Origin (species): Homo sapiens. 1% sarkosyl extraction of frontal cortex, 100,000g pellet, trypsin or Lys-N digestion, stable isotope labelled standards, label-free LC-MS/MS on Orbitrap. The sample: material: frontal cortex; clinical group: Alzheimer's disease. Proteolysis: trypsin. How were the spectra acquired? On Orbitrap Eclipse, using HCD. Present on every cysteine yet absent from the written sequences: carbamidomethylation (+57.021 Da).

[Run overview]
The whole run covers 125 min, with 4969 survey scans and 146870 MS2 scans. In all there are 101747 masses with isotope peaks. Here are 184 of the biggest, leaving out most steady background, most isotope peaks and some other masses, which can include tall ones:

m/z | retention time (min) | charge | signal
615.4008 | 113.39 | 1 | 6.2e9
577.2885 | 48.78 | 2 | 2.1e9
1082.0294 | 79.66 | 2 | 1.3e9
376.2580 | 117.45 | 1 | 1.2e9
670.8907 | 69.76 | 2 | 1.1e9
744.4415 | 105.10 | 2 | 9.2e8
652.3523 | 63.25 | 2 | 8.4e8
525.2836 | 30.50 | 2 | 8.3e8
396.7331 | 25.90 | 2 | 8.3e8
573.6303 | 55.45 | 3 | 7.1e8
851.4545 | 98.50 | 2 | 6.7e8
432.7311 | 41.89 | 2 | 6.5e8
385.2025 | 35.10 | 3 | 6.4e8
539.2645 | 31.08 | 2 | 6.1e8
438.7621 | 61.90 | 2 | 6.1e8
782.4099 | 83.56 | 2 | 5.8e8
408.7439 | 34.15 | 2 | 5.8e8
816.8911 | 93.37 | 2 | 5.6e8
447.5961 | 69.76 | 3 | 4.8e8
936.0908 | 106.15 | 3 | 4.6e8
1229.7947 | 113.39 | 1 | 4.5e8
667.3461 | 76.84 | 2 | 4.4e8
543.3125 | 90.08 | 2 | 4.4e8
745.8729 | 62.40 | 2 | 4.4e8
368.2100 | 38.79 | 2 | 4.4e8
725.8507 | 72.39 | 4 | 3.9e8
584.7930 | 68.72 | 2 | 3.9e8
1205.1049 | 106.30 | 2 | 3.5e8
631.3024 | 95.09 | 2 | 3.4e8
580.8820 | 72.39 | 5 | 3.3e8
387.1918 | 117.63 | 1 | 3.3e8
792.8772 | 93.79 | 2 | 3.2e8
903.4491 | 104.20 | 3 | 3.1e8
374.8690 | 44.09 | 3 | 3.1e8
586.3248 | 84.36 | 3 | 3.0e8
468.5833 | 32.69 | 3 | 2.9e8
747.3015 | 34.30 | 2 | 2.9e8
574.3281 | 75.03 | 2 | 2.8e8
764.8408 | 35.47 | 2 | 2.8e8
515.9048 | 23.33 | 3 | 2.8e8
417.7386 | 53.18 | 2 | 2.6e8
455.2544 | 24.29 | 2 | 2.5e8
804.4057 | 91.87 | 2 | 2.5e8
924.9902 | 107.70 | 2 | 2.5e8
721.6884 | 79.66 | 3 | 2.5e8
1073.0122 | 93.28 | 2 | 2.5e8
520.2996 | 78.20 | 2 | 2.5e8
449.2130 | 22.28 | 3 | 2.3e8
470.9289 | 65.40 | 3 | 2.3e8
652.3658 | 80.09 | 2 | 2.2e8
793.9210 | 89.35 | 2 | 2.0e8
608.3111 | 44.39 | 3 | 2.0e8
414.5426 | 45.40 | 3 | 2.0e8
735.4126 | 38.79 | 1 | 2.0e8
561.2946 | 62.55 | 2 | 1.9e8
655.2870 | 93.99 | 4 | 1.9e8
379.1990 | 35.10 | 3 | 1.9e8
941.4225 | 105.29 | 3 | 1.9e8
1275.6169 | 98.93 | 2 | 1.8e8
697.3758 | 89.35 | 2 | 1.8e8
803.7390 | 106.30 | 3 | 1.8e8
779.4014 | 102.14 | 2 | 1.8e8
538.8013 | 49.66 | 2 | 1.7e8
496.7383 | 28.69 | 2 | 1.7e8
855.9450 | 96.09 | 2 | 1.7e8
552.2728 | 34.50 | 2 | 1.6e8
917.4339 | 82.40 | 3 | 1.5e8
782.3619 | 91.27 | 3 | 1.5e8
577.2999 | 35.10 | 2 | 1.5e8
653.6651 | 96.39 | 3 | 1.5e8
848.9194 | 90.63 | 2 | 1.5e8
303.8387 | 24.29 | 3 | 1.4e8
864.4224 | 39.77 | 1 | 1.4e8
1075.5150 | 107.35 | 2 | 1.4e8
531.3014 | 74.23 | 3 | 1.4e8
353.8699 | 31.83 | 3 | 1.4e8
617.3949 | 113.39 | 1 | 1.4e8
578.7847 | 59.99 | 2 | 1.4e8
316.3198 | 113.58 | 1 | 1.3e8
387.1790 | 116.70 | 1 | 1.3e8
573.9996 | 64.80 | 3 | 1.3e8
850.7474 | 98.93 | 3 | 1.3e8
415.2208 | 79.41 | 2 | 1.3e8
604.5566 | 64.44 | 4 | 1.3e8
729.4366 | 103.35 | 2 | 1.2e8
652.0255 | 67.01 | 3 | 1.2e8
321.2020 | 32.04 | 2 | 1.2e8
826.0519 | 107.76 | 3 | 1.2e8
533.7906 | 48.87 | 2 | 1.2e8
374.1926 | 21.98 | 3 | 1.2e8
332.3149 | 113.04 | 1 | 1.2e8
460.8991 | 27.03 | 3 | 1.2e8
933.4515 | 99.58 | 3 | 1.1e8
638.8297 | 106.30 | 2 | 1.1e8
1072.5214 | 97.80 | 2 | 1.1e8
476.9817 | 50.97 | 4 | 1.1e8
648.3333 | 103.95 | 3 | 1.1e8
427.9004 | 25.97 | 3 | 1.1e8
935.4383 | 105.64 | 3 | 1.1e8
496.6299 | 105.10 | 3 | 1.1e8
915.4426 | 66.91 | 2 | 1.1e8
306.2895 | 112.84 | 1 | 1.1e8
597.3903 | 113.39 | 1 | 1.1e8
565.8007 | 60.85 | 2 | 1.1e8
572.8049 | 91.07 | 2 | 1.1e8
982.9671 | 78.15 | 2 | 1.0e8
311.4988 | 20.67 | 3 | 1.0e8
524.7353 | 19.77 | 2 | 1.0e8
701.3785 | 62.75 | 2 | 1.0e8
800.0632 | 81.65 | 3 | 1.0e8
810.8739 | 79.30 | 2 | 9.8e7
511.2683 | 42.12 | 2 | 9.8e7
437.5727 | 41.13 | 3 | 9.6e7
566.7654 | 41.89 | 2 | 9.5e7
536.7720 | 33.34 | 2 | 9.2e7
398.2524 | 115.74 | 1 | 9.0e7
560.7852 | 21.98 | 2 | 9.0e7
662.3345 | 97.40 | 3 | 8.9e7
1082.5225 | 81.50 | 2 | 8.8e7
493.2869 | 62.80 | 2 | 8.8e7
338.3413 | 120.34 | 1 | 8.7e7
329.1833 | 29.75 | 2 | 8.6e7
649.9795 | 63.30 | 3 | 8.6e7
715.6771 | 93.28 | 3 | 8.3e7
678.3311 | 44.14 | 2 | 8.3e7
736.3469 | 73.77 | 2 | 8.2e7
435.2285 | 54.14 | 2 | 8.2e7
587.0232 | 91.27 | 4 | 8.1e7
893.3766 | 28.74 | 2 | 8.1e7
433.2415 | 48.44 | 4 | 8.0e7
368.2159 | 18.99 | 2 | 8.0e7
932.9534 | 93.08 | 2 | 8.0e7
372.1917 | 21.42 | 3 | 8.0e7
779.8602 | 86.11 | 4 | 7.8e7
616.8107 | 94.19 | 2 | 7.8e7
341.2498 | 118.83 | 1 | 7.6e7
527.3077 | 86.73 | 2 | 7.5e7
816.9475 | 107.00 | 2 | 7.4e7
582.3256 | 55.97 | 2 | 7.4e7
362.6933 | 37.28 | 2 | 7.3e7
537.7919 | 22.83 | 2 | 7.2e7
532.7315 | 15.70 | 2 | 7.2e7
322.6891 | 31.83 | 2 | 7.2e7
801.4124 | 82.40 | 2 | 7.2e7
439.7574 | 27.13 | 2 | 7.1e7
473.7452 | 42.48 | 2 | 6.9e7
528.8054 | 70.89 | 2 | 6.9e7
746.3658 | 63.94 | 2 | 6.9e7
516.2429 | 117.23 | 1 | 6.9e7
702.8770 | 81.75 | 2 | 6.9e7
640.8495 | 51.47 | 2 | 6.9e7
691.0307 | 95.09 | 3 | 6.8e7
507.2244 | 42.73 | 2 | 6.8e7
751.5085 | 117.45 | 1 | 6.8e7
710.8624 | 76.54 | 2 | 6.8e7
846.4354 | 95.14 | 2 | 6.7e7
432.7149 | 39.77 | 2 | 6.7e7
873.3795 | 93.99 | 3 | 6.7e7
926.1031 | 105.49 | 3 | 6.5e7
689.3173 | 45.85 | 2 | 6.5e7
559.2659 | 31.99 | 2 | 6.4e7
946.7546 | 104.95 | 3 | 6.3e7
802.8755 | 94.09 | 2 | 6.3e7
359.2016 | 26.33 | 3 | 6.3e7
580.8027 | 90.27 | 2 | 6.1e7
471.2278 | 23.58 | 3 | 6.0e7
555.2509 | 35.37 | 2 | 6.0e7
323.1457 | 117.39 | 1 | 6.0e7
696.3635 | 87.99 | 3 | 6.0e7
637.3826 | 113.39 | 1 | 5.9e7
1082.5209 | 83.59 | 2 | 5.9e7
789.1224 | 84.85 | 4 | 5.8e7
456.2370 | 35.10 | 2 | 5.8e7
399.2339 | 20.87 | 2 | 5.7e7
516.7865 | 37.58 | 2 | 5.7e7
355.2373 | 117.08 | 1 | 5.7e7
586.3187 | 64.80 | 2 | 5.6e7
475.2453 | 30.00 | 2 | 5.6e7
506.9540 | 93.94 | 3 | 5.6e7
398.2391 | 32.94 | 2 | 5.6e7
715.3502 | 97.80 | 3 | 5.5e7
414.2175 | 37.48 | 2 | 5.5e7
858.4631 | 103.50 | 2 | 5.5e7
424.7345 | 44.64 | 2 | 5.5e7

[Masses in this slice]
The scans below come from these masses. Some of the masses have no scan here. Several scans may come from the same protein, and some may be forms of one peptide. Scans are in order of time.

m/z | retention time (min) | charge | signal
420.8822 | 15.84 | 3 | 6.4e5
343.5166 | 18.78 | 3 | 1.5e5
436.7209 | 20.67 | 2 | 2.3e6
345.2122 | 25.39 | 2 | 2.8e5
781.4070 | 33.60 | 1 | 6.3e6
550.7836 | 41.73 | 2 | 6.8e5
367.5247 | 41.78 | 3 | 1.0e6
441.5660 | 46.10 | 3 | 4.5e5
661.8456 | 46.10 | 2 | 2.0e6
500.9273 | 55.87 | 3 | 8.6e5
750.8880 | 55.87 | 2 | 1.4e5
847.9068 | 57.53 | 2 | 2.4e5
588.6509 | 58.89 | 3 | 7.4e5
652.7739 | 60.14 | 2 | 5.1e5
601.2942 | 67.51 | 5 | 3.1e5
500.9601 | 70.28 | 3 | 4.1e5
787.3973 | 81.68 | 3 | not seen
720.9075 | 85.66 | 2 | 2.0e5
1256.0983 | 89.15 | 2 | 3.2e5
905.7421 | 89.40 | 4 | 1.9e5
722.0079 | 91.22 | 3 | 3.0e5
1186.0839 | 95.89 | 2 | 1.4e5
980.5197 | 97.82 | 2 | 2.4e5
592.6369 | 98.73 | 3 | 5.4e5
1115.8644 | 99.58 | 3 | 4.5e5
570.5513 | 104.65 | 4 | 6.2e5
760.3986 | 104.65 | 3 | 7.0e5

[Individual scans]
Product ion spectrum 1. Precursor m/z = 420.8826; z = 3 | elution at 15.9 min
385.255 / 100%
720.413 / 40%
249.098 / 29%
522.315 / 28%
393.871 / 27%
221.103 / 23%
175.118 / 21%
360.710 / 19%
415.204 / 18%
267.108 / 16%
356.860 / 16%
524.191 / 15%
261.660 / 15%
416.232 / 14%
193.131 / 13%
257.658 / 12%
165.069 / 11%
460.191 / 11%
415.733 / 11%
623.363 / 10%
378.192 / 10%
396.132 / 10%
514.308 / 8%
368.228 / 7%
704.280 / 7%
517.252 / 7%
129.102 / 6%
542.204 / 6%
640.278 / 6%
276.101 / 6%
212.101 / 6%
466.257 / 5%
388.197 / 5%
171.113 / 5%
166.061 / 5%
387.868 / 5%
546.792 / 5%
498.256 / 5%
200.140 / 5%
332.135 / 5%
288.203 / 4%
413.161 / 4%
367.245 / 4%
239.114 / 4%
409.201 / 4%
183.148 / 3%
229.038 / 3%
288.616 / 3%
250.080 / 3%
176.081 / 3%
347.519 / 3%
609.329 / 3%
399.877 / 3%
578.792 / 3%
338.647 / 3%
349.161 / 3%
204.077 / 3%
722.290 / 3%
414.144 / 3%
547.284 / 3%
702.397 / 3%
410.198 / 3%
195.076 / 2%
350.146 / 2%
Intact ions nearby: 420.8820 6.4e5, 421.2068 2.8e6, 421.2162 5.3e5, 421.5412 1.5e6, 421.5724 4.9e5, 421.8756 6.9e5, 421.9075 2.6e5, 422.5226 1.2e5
Annotated peaks:
y1	175.118
a2	200.140
y4 2+	257.658
prec-NH3 3+	415.204
y4	514.308
y8 2+	517.252
Peptide candidates:
1. NLM[Oxidation]EKDPNKR (90%)

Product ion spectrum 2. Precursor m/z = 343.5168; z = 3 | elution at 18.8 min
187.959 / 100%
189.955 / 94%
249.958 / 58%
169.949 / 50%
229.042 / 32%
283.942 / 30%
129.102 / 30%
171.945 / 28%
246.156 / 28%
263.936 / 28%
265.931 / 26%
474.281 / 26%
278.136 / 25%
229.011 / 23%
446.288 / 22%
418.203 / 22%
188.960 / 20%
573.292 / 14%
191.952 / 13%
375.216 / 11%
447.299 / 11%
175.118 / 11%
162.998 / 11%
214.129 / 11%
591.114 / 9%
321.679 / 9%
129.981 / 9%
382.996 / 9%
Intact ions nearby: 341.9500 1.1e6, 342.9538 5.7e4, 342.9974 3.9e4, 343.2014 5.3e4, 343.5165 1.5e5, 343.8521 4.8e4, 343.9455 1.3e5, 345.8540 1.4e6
Annotated peaks:
y1	175.118
y2	246.156
y5 2+	278.136
b3	375.216
y4	418.203
a4	446.288
b4	474.281
Peptide candidates:
1. RFAVHGDAR (99%)

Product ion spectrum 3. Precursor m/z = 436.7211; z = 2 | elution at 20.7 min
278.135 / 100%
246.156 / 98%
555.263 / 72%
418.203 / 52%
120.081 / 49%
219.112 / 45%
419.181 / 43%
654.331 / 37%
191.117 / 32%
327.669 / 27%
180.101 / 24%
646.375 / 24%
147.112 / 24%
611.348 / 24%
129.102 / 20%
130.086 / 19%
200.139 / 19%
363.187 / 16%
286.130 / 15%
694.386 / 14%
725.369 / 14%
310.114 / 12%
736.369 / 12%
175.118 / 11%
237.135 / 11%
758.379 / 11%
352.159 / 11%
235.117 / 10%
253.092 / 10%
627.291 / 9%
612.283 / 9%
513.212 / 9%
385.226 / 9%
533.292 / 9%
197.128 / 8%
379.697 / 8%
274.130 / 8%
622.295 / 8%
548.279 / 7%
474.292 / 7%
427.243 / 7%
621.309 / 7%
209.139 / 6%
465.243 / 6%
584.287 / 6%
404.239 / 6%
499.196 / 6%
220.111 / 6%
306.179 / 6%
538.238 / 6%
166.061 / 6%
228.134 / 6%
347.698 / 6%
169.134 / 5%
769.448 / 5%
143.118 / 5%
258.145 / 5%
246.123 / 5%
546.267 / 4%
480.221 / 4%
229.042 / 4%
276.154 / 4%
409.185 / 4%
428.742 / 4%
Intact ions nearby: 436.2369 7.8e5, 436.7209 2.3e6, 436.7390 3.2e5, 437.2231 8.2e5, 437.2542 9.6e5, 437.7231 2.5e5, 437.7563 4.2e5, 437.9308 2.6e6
Against scan 2, this peptide measures about 156.10 Da lighter. The peaks in common include that scan's y1, y2, y4 and y5 2+. Moved by the same mass: that scan's b3 to 219.112 (b2 here).
Annotated peaks:
immonium F	120.081
y1	175.118
a2	191.117
internal VH-CO	209.139
b2	219.112
internal VH	237.135
y2	246.156
y5 2+	278.135
internal HGD	310.114
y6 2+	327.669
y7 2+	363.187
internal VHGD	409.185
y4	418.203
y5-NH3	538.238
y5	555.263
b6	627.291
y6	654.331
y7	725.369
Peptide candidates:
1. FAVHGDAR (99%)
Likely interfering peptide: IM[Oxidation]HDVIK [z=2] - y1 147.112, y4 474.292, b4 513.212, y5 611.348, b5 612.283

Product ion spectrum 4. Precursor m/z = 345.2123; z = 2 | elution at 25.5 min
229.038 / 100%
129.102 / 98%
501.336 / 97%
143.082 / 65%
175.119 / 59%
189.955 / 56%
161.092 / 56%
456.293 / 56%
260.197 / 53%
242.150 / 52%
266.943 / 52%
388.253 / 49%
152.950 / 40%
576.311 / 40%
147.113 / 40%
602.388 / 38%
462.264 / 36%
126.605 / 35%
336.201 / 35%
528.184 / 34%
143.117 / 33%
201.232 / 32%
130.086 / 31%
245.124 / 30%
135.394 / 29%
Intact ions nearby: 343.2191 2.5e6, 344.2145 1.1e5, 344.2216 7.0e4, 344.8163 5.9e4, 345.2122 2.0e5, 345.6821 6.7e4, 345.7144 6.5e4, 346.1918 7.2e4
Annotated peaks: -
Peptide candidates: no confident match

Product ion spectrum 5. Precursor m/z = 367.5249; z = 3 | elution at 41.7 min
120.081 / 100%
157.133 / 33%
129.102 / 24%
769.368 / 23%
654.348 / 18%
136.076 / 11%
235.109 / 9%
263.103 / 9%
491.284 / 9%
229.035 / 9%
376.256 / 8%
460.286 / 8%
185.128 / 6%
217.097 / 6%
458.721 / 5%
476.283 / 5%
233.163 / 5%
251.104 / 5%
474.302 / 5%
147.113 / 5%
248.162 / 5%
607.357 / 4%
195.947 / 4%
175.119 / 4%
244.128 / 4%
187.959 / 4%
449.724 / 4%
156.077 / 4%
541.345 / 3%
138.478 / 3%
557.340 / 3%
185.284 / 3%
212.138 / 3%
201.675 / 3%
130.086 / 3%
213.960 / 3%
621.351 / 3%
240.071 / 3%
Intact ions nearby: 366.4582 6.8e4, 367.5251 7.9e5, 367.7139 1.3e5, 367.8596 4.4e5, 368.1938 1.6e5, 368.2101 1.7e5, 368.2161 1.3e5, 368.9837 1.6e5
Annotated peaks:
immonium F	120.081
y1-H2O	129.102
y1-NH3	130.086
immonium Y	136.076
y1	147.113
a2	157.133
b2	185.128
internal FD-CO	235.109
internal DK	244.128
y2	248.162
internal FD	263.103
y3	376.256
y7-H2O 2+	449.724
y7 2+	458.721
y4	491.284
y5	654.348
y6	769.368
Peptide candidates:
1. ALFDYDKTK (99%)

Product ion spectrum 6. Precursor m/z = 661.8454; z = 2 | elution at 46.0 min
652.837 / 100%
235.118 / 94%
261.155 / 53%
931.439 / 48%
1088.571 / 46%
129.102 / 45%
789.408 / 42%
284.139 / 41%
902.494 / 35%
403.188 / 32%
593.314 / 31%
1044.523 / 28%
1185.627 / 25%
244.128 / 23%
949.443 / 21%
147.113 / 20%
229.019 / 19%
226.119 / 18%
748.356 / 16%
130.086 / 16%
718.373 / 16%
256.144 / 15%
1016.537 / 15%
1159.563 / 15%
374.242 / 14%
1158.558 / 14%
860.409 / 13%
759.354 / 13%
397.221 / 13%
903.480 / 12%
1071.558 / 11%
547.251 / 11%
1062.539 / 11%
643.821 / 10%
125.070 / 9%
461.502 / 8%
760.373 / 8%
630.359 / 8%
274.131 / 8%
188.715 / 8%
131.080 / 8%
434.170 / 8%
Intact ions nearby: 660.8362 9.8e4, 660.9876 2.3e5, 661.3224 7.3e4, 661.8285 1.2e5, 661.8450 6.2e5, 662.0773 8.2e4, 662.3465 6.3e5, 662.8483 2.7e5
Annotated peaks:
y1-H2O	129.102
y1-NH3	130.086
y1	147.113
b2	235.118
y2-NH3	244.128
internal PW-CO	256.144
y2	261.155
internal PW	284.139
y3	374.242
internal PWI	397.221
b3-H2O	403.188
y11 2+	593.314
prec-H2O 2+	652.837
y7	718.373
b7-H2O	759.354
y8	789.408
b8-H2O	860.409
y9	902.494
b9-H2O	931.439
b9	949.443
b10-H2O	1044.523
b10	1062.539
y10-NH3	1071.558
y10	1088.571
b11-H2O	1158.558
b11-NH3	1159.563
y11	1185.627
Peptide candidates:
1. HPWIAGDTALNK (99%)

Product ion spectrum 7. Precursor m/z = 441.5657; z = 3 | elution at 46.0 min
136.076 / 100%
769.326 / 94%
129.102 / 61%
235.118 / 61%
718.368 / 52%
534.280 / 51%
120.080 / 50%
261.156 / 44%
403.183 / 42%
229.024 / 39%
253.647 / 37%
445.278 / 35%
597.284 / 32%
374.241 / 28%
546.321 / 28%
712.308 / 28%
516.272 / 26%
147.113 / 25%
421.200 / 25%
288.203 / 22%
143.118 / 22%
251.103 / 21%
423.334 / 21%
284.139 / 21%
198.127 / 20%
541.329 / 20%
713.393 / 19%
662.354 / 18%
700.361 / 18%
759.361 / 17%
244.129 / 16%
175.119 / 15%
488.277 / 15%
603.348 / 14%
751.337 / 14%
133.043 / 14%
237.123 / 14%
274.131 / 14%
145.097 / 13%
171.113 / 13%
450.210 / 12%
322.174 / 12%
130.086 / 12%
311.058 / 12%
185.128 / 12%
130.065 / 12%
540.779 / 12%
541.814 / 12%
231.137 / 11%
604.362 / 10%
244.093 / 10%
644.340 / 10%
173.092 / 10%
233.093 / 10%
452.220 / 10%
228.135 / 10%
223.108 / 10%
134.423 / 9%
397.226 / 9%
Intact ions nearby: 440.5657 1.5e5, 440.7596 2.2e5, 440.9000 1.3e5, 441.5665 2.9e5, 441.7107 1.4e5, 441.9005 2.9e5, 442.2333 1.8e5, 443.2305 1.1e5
The same neutral mass as scan 6, in a different charge state and at about the same time. The peaks in common include scan 6's b2, y1, y2, y3 and y7.
Annotated peaks:
y1-H2O	129.102
y1-NH3	130.086
y1	147.113
b2	235.118
internal AGD	244.093
y2-NH3	244.129
y2	261.156
y6-H2O 2+	322.174
y3	374.241
internal PWI	397.226
b3-H2O	403.183
b3	421.200
y4	445.278
b4-H2O	516.272
b4	534.280
y5	546.321
b6-H2O	644.340
y7-H2O	700.361
y7	718.368
b7-H2O	759.361
Peptide candidates:
1. HPWIAGDTALNK (99%)

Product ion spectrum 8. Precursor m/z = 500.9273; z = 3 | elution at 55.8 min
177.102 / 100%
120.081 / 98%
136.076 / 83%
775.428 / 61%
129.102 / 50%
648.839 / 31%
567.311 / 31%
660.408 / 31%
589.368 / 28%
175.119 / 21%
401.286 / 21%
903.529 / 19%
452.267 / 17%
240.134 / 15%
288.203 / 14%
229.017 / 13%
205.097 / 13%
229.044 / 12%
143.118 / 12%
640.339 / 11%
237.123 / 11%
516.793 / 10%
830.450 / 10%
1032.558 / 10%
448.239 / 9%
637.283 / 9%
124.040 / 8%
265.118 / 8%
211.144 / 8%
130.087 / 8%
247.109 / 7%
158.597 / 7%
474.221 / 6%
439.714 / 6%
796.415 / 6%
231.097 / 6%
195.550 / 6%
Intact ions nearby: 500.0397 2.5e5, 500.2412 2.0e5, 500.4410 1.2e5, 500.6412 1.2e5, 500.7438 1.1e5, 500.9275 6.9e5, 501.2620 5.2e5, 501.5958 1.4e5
Annotated peaks:
immonium F	120.081
immonium Y	136.076
y1	175.119
a2	177.102
b2	205.097
internal TE	231.097
internal YT-CO	237.123
internal YT-H2O	247.109
internal YT	265.118
y2	288.203
y3	401.286
y8 2+	452.267
internal TEKD	474.221
y9 2+	516.793
y10 2+	567.311
y5	589.368
y11-NH3 2+	640.339
y11 2+	648.839
y6	660.408
y7	775.428
y8	903.529
y9	1032.558
Peptide candidates:
1. GFYTEKDASTLIR (99%)

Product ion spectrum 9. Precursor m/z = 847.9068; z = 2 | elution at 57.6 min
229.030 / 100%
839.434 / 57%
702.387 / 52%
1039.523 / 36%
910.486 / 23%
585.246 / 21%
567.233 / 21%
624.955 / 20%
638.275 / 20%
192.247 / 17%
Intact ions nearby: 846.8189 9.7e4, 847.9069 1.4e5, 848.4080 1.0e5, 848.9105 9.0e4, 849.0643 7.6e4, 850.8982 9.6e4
Annotated peaks:
b6-H2O	567.233
b6	585.246
b7-H2O	638.275
y6	702.387
y7	839.434
y8	910.486
y9	1039.523
Peptide candidates:
1. [Gln->pyro-Glu]-QLSADSAEAHSLNVNR (90%)

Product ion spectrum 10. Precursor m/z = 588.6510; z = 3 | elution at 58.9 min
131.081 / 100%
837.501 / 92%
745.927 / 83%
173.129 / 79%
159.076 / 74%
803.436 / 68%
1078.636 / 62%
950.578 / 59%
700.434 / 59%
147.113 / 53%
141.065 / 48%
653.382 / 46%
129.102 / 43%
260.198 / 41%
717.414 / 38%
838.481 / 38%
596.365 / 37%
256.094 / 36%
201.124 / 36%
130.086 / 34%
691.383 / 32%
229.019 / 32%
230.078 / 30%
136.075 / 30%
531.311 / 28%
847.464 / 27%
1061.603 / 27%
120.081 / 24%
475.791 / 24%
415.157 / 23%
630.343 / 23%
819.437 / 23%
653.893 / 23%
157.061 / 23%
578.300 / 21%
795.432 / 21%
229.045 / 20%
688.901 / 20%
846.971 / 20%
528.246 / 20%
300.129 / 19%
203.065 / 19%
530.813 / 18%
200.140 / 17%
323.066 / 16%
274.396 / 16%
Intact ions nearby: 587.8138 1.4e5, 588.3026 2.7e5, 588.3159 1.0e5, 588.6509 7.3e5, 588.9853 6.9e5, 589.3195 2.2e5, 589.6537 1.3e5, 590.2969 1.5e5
Annotated peaks:
y1-H2O	129.102
y1-NH3	130.086
a2	131.081
b2-H2O	141.065
y1	147.113
b2	159.076
internal SD	203.065
internal DGG	230.078
b3-H2O	256.094
y2	260.198
internal GGAN	300.129
y8 2+	475.791
y9-NH3 2+	531.311
y10 2+	596.365
y11 2+	653.382
y12 2+	688.901
y6	700.434
y13 2+	717.414
y14 2+	745.927
y15 2+	803.436
y7	837.501
y8	950.578
y9-NH3	1061.603
y9	1078.636
Peptide candidates:
1. ASDGGANIQLHAQQLLK (99%)

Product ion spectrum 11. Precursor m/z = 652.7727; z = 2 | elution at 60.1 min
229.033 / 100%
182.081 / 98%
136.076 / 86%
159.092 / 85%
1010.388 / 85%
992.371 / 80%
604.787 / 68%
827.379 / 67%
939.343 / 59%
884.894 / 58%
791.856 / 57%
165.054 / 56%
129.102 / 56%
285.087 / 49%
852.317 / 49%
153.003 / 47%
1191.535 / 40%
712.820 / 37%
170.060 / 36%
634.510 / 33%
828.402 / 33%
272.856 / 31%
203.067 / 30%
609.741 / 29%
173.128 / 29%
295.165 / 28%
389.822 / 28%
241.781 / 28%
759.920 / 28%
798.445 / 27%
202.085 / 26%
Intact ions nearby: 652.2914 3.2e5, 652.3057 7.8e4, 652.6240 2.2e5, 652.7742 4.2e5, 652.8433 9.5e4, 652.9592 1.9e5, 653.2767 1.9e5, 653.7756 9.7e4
Annotated peaks:
immonium Y	136.076
y1	182.081
b2	203.067
y2	295.165
b7	852.317
b8	939.343
b9-H2O	992.371
b9	1010.388
Peptide candidates:
1. SDAYDHYSAIY (99%)

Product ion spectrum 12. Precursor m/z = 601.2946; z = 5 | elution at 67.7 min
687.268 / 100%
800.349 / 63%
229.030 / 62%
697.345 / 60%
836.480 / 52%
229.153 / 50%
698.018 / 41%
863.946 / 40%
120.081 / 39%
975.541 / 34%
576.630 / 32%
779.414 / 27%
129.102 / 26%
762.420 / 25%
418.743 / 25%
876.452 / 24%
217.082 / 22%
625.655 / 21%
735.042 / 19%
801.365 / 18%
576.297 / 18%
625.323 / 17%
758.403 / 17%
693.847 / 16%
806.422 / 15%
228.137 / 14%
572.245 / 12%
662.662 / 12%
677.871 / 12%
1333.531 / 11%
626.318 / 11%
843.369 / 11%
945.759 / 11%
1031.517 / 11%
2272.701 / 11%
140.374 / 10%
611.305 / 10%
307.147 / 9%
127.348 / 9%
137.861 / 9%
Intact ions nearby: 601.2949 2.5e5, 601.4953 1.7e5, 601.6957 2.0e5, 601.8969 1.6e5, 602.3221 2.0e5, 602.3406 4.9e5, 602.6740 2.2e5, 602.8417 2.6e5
Annotated peaks:
immonium F	120.081
y1-H2O	129.102
internal SE	217.082
y7 2+	418.743
b5	572.245
y15 3+	576.297
y15 3+ M+1	576.630
y11-H2O 2+	611.305
y16 3+	625.323
y16 3+ M+1	625.655
b6	687.268
y12 2+	693.847
y18 3+	697.345
y19 3+	735.042
b7	800.349
y14-H2O 2+	806.422
y7	836.480
y15 2+	863.946
Peptide candidates:
1. DRANDDLLSEFPDKFGSCVPHTTRPK (90%)

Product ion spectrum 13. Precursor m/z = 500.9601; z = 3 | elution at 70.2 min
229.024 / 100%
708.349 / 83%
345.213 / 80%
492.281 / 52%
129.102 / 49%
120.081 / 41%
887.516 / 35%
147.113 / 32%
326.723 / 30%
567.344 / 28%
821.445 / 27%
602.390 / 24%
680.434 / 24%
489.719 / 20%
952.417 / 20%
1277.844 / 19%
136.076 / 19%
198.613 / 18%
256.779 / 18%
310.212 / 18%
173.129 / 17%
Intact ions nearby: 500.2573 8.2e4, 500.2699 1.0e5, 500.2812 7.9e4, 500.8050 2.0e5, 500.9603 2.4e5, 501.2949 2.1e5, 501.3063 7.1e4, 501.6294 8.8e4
Annotated peaks:
immonium F	120.081
y1-H2O	129.102
y1	147.113
internal PVL	310.212
y3	345.213
y4	492.281
b5	567.344
b6	680.434
y6	708.349
y7	821.445
Peptide candidates:
1. LEKPVLLSEFPTK (99%)

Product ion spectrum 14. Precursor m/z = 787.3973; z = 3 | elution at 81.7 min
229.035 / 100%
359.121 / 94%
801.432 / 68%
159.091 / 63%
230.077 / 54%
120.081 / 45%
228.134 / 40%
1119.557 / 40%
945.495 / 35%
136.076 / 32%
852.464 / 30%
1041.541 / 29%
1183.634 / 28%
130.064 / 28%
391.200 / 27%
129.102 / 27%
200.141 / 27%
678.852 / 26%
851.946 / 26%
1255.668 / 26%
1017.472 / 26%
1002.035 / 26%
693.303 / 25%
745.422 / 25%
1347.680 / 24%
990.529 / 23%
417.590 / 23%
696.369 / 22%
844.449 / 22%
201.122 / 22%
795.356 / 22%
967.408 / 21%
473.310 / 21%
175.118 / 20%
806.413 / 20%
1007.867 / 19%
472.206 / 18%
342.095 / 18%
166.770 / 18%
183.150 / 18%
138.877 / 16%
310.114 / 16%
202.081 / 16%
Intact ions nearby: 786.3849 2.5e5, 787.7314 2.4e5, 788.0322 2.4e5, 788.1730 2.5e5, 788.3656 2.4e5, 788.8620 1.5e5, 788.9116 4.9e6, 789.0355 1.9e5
Annotated peaks:
y1-H2O	129.102
immonium W	159.091
a2	202.081
b2	230.077
b3-NH3	342.095
b3	359.121
b4	472.206
y4	473.310
y13 2+	696.369
y15 2+	801.432
y16 2+	851.946
y9	1041.541
y11	1183.634
Peptide candidates:
1. DNELWTPLHAAATCGHINLVK (90%)

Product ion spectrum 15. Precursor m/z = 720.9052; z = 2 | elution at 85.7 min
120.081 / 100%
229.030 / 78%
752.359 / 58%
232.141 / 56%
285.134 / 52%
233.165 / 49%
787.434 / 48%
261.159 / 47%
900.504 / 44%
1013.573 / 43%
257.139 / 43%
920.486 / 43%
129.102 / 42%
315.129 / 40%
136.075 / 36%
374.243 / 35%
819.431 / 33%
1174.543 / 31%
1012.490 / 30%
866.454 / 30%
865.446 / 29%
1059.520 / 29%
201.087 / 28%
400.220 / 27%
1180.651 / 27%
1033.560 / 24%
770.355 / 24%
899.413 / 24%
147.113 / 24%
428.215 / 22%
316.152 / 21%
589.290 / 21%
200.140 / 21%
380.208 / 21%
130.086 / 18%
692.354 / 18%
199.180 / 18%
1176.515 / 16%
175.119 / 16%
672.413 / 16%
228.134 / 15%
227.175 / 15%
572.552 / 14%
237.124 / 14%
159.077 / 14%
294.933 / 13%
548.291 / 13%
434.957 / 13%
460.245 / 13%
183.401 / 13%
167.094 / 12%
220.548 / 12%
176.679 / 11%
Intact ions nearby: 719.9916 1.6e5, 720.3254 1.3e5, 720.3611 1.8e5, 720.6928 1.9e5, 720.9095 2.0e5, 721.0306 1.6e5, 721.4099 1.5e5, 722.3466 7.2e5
Annotated peaks:
y1-H2O	129.102
y1-NH3	130.086
y1	147.113
b2	201.087
b3	315.129
y3	374.243
a4	400.220
b4	428.215
y6	672.413
y7	787.434
y8	900.504
Peptide candidates:
1. AENLLLDANLNIK (99%)

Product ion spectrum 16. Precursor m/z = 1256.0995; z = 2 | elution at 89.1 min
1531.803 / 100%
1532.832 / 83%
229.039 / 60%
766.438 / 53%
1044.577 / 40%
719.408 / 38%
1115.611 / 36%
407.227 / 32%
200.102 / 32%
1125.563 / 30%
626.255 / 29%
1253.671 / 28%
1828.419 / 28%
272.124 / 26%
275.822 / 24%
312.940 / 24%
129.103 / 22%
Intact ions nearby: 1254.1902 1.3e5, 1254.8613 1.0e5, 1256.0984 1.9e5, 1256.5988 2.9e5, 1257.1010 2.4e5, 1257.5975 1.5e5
Annotated peaks:
b3	272.124
y3	407.227
y6	719.408
y9	1044.577
y10	1115.611
y14	1531.803
Peptide candidates:
1. GDVMSTACGTPGYVAPEVLAQKPY (90%)

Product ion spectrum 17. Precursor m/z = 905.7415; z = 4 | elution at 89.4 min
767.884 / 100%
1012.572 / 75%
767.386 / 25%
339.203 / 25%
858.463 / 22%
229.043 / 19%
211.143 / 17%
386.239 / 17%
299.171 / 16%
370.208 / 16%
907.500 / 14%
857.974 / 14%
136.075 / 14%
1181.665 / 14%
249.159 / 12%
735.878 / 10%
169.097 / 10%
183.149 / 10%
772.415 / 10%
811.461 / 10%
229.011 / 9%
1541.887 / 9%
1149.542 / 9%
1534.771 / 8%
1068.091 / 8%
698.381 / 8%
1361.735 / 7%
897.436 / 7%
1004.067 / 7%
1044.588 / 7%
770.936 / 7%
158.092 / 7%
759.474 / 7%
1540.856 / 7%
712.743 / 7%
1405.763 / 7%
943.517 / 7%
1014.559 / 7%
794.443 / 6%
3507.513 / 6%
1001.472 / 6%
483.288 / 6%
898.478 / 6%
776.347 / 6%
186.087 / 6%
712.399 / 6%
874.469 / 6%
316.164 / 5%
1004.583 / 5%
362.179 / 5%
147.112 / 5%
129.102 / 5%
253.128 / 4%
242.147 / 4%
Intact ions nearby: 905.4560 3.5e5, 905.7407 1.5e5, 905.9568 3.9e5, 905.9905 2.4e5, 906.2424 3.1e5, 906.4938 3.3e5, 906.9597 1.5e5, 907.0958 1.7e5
Annotated peaks:
y1-H2O	129.102
y1	147.112
a2	158.092
b2	186.087
internal AAV	242.147
b3	299.171
internal PLQ	339.203
b4	370.208
b5	483.288
b7	698.381
y6	759.474
y14 2+	770.936
b8-NH3	794.443
b8	811.461
y16 2+	857.974
y17 2+	907.500
y19-NH3 2+	1004.067
y19 2+	1012.572
y9	1044.588
y20-NH3 2+	1068.091
y22 2+	1181.665
y26 2+	1361.735
y14	1540.856
Peptide candidates:
1. NAIAITNISSSDAPLQPLVSSPSLQAAVDKNKLEK (90%)

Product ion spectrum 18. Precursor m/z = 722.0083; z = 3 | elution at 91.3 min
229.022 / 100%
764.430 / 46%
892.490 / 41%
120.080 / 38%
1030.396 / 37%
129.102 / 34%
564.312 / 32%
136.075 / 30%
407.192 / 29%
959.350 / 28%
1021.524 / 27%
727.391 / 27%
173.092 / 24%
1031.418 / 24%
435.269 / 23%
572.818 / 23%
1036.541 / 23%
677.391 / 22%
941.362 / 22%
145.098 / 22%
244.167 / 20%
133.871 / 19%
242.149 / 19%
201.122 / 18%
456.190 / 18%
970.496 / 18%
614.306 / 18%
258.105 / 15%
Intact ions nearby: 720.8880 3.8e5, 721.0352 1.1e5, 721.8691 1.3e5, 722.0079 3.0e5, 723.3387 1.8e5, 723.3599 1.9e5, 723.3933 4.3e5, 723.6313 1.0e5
Annotated peaks:
immonium F	120.080
y3	435.269
y4	564.312
y5	677.391
y6	764.430
y7	892.490
b8-H2O	941.362
b8	959.350
y8	1021.524
b9	1030.396
Peptide candidates:
1. DSCWHSSVALEQSIEFIR (90%)

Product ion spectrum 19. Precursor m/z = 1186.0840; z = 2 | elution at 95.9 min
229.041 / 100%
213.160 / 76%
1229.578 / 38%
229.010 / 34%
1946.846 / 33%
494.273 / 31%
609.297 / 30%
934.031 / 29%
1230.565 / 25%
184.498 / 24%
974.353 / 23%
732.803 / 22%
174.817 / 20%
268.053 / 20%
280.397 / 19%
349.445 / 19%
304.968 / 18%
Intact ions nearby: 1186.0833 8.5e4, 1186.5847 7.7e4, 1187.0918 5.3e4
Annotated peaks:
b2	213.160
y4	494.273
y5	609.297
y10	1229.578
y17	1946.846
Peptide candidates:
1. VLVIGCGNSELSEQLYDVGYR (90%)

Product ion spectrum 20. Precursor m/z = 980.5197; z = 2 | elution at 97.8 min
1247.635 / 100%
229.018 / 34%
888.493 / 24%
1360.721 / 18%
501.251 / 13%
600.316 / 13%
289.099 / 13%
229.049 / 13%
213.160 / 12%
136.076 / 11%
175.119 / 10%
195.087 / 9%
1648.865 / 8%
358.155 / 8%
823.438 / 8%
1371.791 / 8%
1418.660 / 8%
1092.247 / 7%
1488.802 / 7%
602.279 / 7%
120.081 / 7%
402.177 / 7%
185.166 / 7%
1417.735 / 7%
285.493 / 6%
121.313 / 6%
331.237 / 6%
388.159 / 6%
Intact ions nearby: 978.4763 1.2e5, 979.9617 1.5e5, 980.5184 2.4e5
Annotated peaks:
immonium F	120.081
y1	175.119
a2	185.166
b2	213.160
internal CGA	289.099
b6	600.316
y8	888.493
y11	1247.635
y12	1360.721
y14	1488.802
Peptide candidates:
1. VLVCGALPFDGSTLQNLR (90%)

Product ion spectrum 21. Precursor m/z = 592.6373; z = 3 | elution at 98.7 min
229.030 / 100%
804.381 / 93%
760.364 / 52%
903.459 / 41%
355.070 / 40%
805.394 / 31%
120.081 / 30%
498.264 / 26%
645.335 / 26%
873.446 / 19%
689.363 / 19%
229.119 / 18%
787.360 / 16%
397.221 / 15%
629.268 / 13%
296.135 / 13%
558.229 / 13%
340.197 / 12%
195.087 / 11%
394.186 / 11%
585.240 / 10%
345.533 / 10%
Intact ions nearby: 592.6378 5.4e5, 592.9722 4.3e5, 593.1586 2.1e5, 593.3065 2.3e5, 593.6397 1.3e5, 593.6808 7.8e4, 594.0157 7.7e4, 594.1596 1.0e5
Annotated peaks:
immonium F	120.081
internal GH	195.087
internal DL	229.119
internal TGH	296.135
y3	340.197
b7-NH3 2+	394.186
y4	397.221
y5	498.264
y6	645.335
b6	689.363
y7	760.364
b7-NH3	787.360
b7	804.381
y8	873.446
b8	903.459
Peptide candidates:
1. KFDLGQDVIDFTGHAL (99%)

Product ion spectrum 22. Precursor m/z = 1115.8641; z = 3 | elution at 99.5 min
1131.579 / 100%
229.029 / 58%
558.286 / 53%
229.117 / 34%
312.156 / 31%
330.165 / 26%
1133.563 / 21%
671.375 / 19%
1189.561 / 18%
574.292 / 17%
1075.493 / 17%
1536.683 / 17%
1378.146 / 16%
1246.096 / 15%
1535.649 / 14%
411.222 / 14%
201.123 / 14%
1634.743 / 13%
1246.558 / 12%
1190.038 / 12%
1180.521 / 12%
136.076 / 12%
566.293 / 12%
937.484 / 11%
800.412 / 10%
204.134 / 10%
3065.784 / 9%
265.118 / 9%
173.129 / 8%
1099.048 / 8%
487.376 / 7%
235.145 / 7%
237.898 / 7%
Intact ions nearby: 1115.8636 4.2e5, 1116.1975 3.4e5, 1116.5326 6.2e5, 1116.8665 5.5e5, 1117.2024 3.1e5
Annotated peaks:
immonium Y	136.076
a2	201.123
y2	204.134
b2	229.117
internal YT	265.118
b3-H2O	312.156
b3	330.165
b4-H2O	411.222
y5	558.286
y10 2+	566.293
y6	671.375
y7	800.412
y10	1131.579
y14	1634.743
Peptide candidates:
1. VETVYTYLLDGESQLVCEDPPHELPQEGK (90%)

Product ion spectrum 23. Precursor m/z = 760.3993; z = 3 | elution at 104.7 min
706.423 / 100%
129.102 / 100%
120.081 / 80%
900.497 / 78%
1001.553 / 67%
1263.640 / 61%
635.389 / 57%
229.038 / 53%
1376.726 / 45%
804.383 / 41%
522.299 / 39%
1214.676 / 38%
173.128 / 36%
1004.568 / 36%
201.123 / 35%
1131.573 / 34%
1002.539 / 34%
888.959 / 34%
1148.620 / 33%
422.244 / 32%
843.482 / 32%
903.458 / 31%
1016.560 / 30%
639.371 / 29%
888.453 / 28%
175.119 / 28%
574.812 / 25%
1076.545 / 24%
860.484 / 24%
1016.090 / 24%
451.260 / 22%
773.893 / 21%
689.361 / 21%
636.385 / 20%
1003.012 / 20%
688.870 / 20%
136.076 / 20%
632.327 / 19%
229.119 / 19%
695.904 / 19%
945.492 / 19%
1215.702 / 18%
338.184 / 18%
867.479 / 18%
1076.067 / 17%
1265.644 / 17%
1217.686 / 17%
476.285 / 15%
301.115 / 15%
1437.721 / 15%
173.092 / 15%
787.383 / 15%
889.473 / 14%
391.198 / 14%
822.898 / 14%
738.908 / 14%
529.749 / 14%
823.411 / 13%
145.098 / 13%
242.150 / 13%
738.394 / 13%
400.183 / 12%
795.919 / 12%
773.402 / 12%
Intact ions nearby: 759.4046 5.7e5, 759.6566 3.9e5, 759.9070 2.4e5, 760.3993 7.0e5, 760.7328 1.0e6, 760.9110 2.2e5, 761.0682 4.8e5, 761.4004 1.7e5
Against scan 21, the neutral mass is about 503.29 Da heavier. Recurring here: that scan's b6, b7 and b8. Moved by the same mass: scan 21's y3 to 843.482 (y7 here), y4 to 900.497 (y8 here), y5 to 1001.553 (y9 here), y6 to 1148.620 (y10 here), y7 to 1263.640 (y11 here).
Annotated peaks:
immonium F	120.081
immonium Y	136.076
y1	175.119
internal DL-CO	201.123
internal DL	229.119
internal GQD	301.115
y2	338.184
b3	391.198
internal GQDV	400.183
y7 2+	422.244
y3	451.260
y4	522.299
y10 2+	574.812
y11 2+	632.327
y5	635.389
y12 2+	688.870
b6	689.361
y6	706.423
y13 2+	738.394
b14 2+	787.383
y14 2+	795.919
b7	804.383
b15 2+	822.898
y7	843.482
y16 2+	888.453
y16 2+ M+1	888.959
y8	900.497
b8	903.458
y9	1001.553
b9	1016.560
y19 2+	1076.067
b10	1131.573
y10	1148.620
y11	1263.640
y12	1376.726
Peptide candidates:
1. KFDLGQDVIDFTGHALALYR (99%)

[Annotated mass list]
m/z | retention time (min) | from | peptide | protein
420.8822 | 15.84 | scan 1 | NLM[Oxidation]EKDPNKR | CAMK1D
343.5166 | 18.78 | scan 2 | RFAVHGDAR | TPPP
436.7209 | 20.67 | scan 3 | FAVHGDAR | TPPP
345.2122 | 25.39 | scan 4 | unlabelled | -
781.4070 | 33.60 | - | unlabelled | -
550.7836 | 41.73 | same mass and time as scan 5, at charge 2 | ALFDYDKTK | DLG4 (or a close relative)
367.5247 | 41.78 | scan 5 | ALFDYDKTK | DLG4 (or a close relative)
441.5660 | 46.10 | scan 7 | HPWIAGDTALNK | CAMK1D
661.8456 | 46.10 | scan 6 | HPWIAGDTALNK | CAMK1D
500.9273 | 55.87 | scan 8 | GFYTEKDASTLIR | CAMK1D
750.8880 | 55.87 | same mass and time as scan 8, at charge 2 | GFYTEKDASTLIR | CAMK1D
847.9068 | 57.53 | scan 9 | [Gln->pyro-Glu]-QLSADSAEAHSLNVNR | SIK3
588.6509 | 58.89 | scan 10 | ASDGGANIQLHAQQLLK | SIK3
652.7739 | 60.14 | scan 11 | SDAYDHYSAIY | SIK3
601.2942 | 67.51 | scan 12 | DRANDDLLSEFPDKFGSCVPHTTRPK | DLG4
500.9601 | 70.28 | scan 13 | LEKPVLLSEFPTK | PPP1R16B
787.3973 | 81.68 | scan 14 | DNELWTPLHAAATCGHINLVK | PPP1R16B
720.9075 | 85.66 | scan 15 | AENLLLDANLNIK | SIK3
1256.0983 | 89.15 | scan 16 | GDVMSTACGTPGYVAPEVLAQKPY | CAMK1D
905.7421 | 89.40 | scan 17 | NAIAITNISSSDAPLQPLVSSPSLQAAVDKNKLEK | SMAP1
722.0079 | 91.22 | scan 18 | DSCWHSSVALEQSIEFIR | GRM1
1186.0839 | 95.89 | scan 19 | VLVIGCGNSELSEQLYDVGYR | METTL13
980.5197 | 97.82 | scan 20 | VLVCGALPFDGSTLQNLR | SIK3
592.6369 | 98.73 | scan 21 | KFDLGQDVIDFTGHAL | GDI1 (or a close relative)
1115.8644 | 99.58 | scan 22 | VETVYTYLLDGESQLVCEDPPHELPQEGK | PDE2A
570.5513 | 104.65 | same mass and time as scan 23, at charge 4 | KFDLGQDVIDFTGHALALYR | GDI1 (or a close relative)
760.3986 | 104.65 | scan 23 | KFDLGQDVIDFTGHALALYR | GDI1 (or a close relative)

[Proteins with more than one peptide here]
- Scans 1, 6, 7, 8 and 16: 4 peptides of Calcium/calmodulin-dependent protein kinase type 1D (CAMK1D, Q8IU85). These scans cover residues 114-126, 175-198, 258-267 and 276-287 of its 385 residues.
- Scans 2 and 3: 2 peptides of Tubulin polymerization-promoting protein (TPPP, O94811). These scans cover residues 57-65 of its 219 residues.
- Scans 5 and 12: 2 peptides of Disks large homolog 4 (DLG4, P78352). These scans cover residues 435-443 and 545-570 of its 724 residues. 1 of the peptides could also come from a close relative.
- Scans 9, 10, 11, 15 and 20: 5 peptides of Serine/threonine-protein kinase SIK3 (SIK3, Q9Y2K2). These scans cover residues 191-203, 255-272, 369-379, 550-566 and 864-879 of its 1321 residues.
- Scans 13 and 14: 2 peptides of Protein phosphatase 1 regulatory inhibitor subunit 16B (PPP1R16B, Q96T49). These scans cover residues 131-151 and 402-414 of its 567 residues.
- Scans 21 and 23: 2 peptides of Rab GDP dissociation inhibitor alpha (GDI1, P31150). These scans cover residues 174-193 of its 447 residues. Each could also come from a close relative.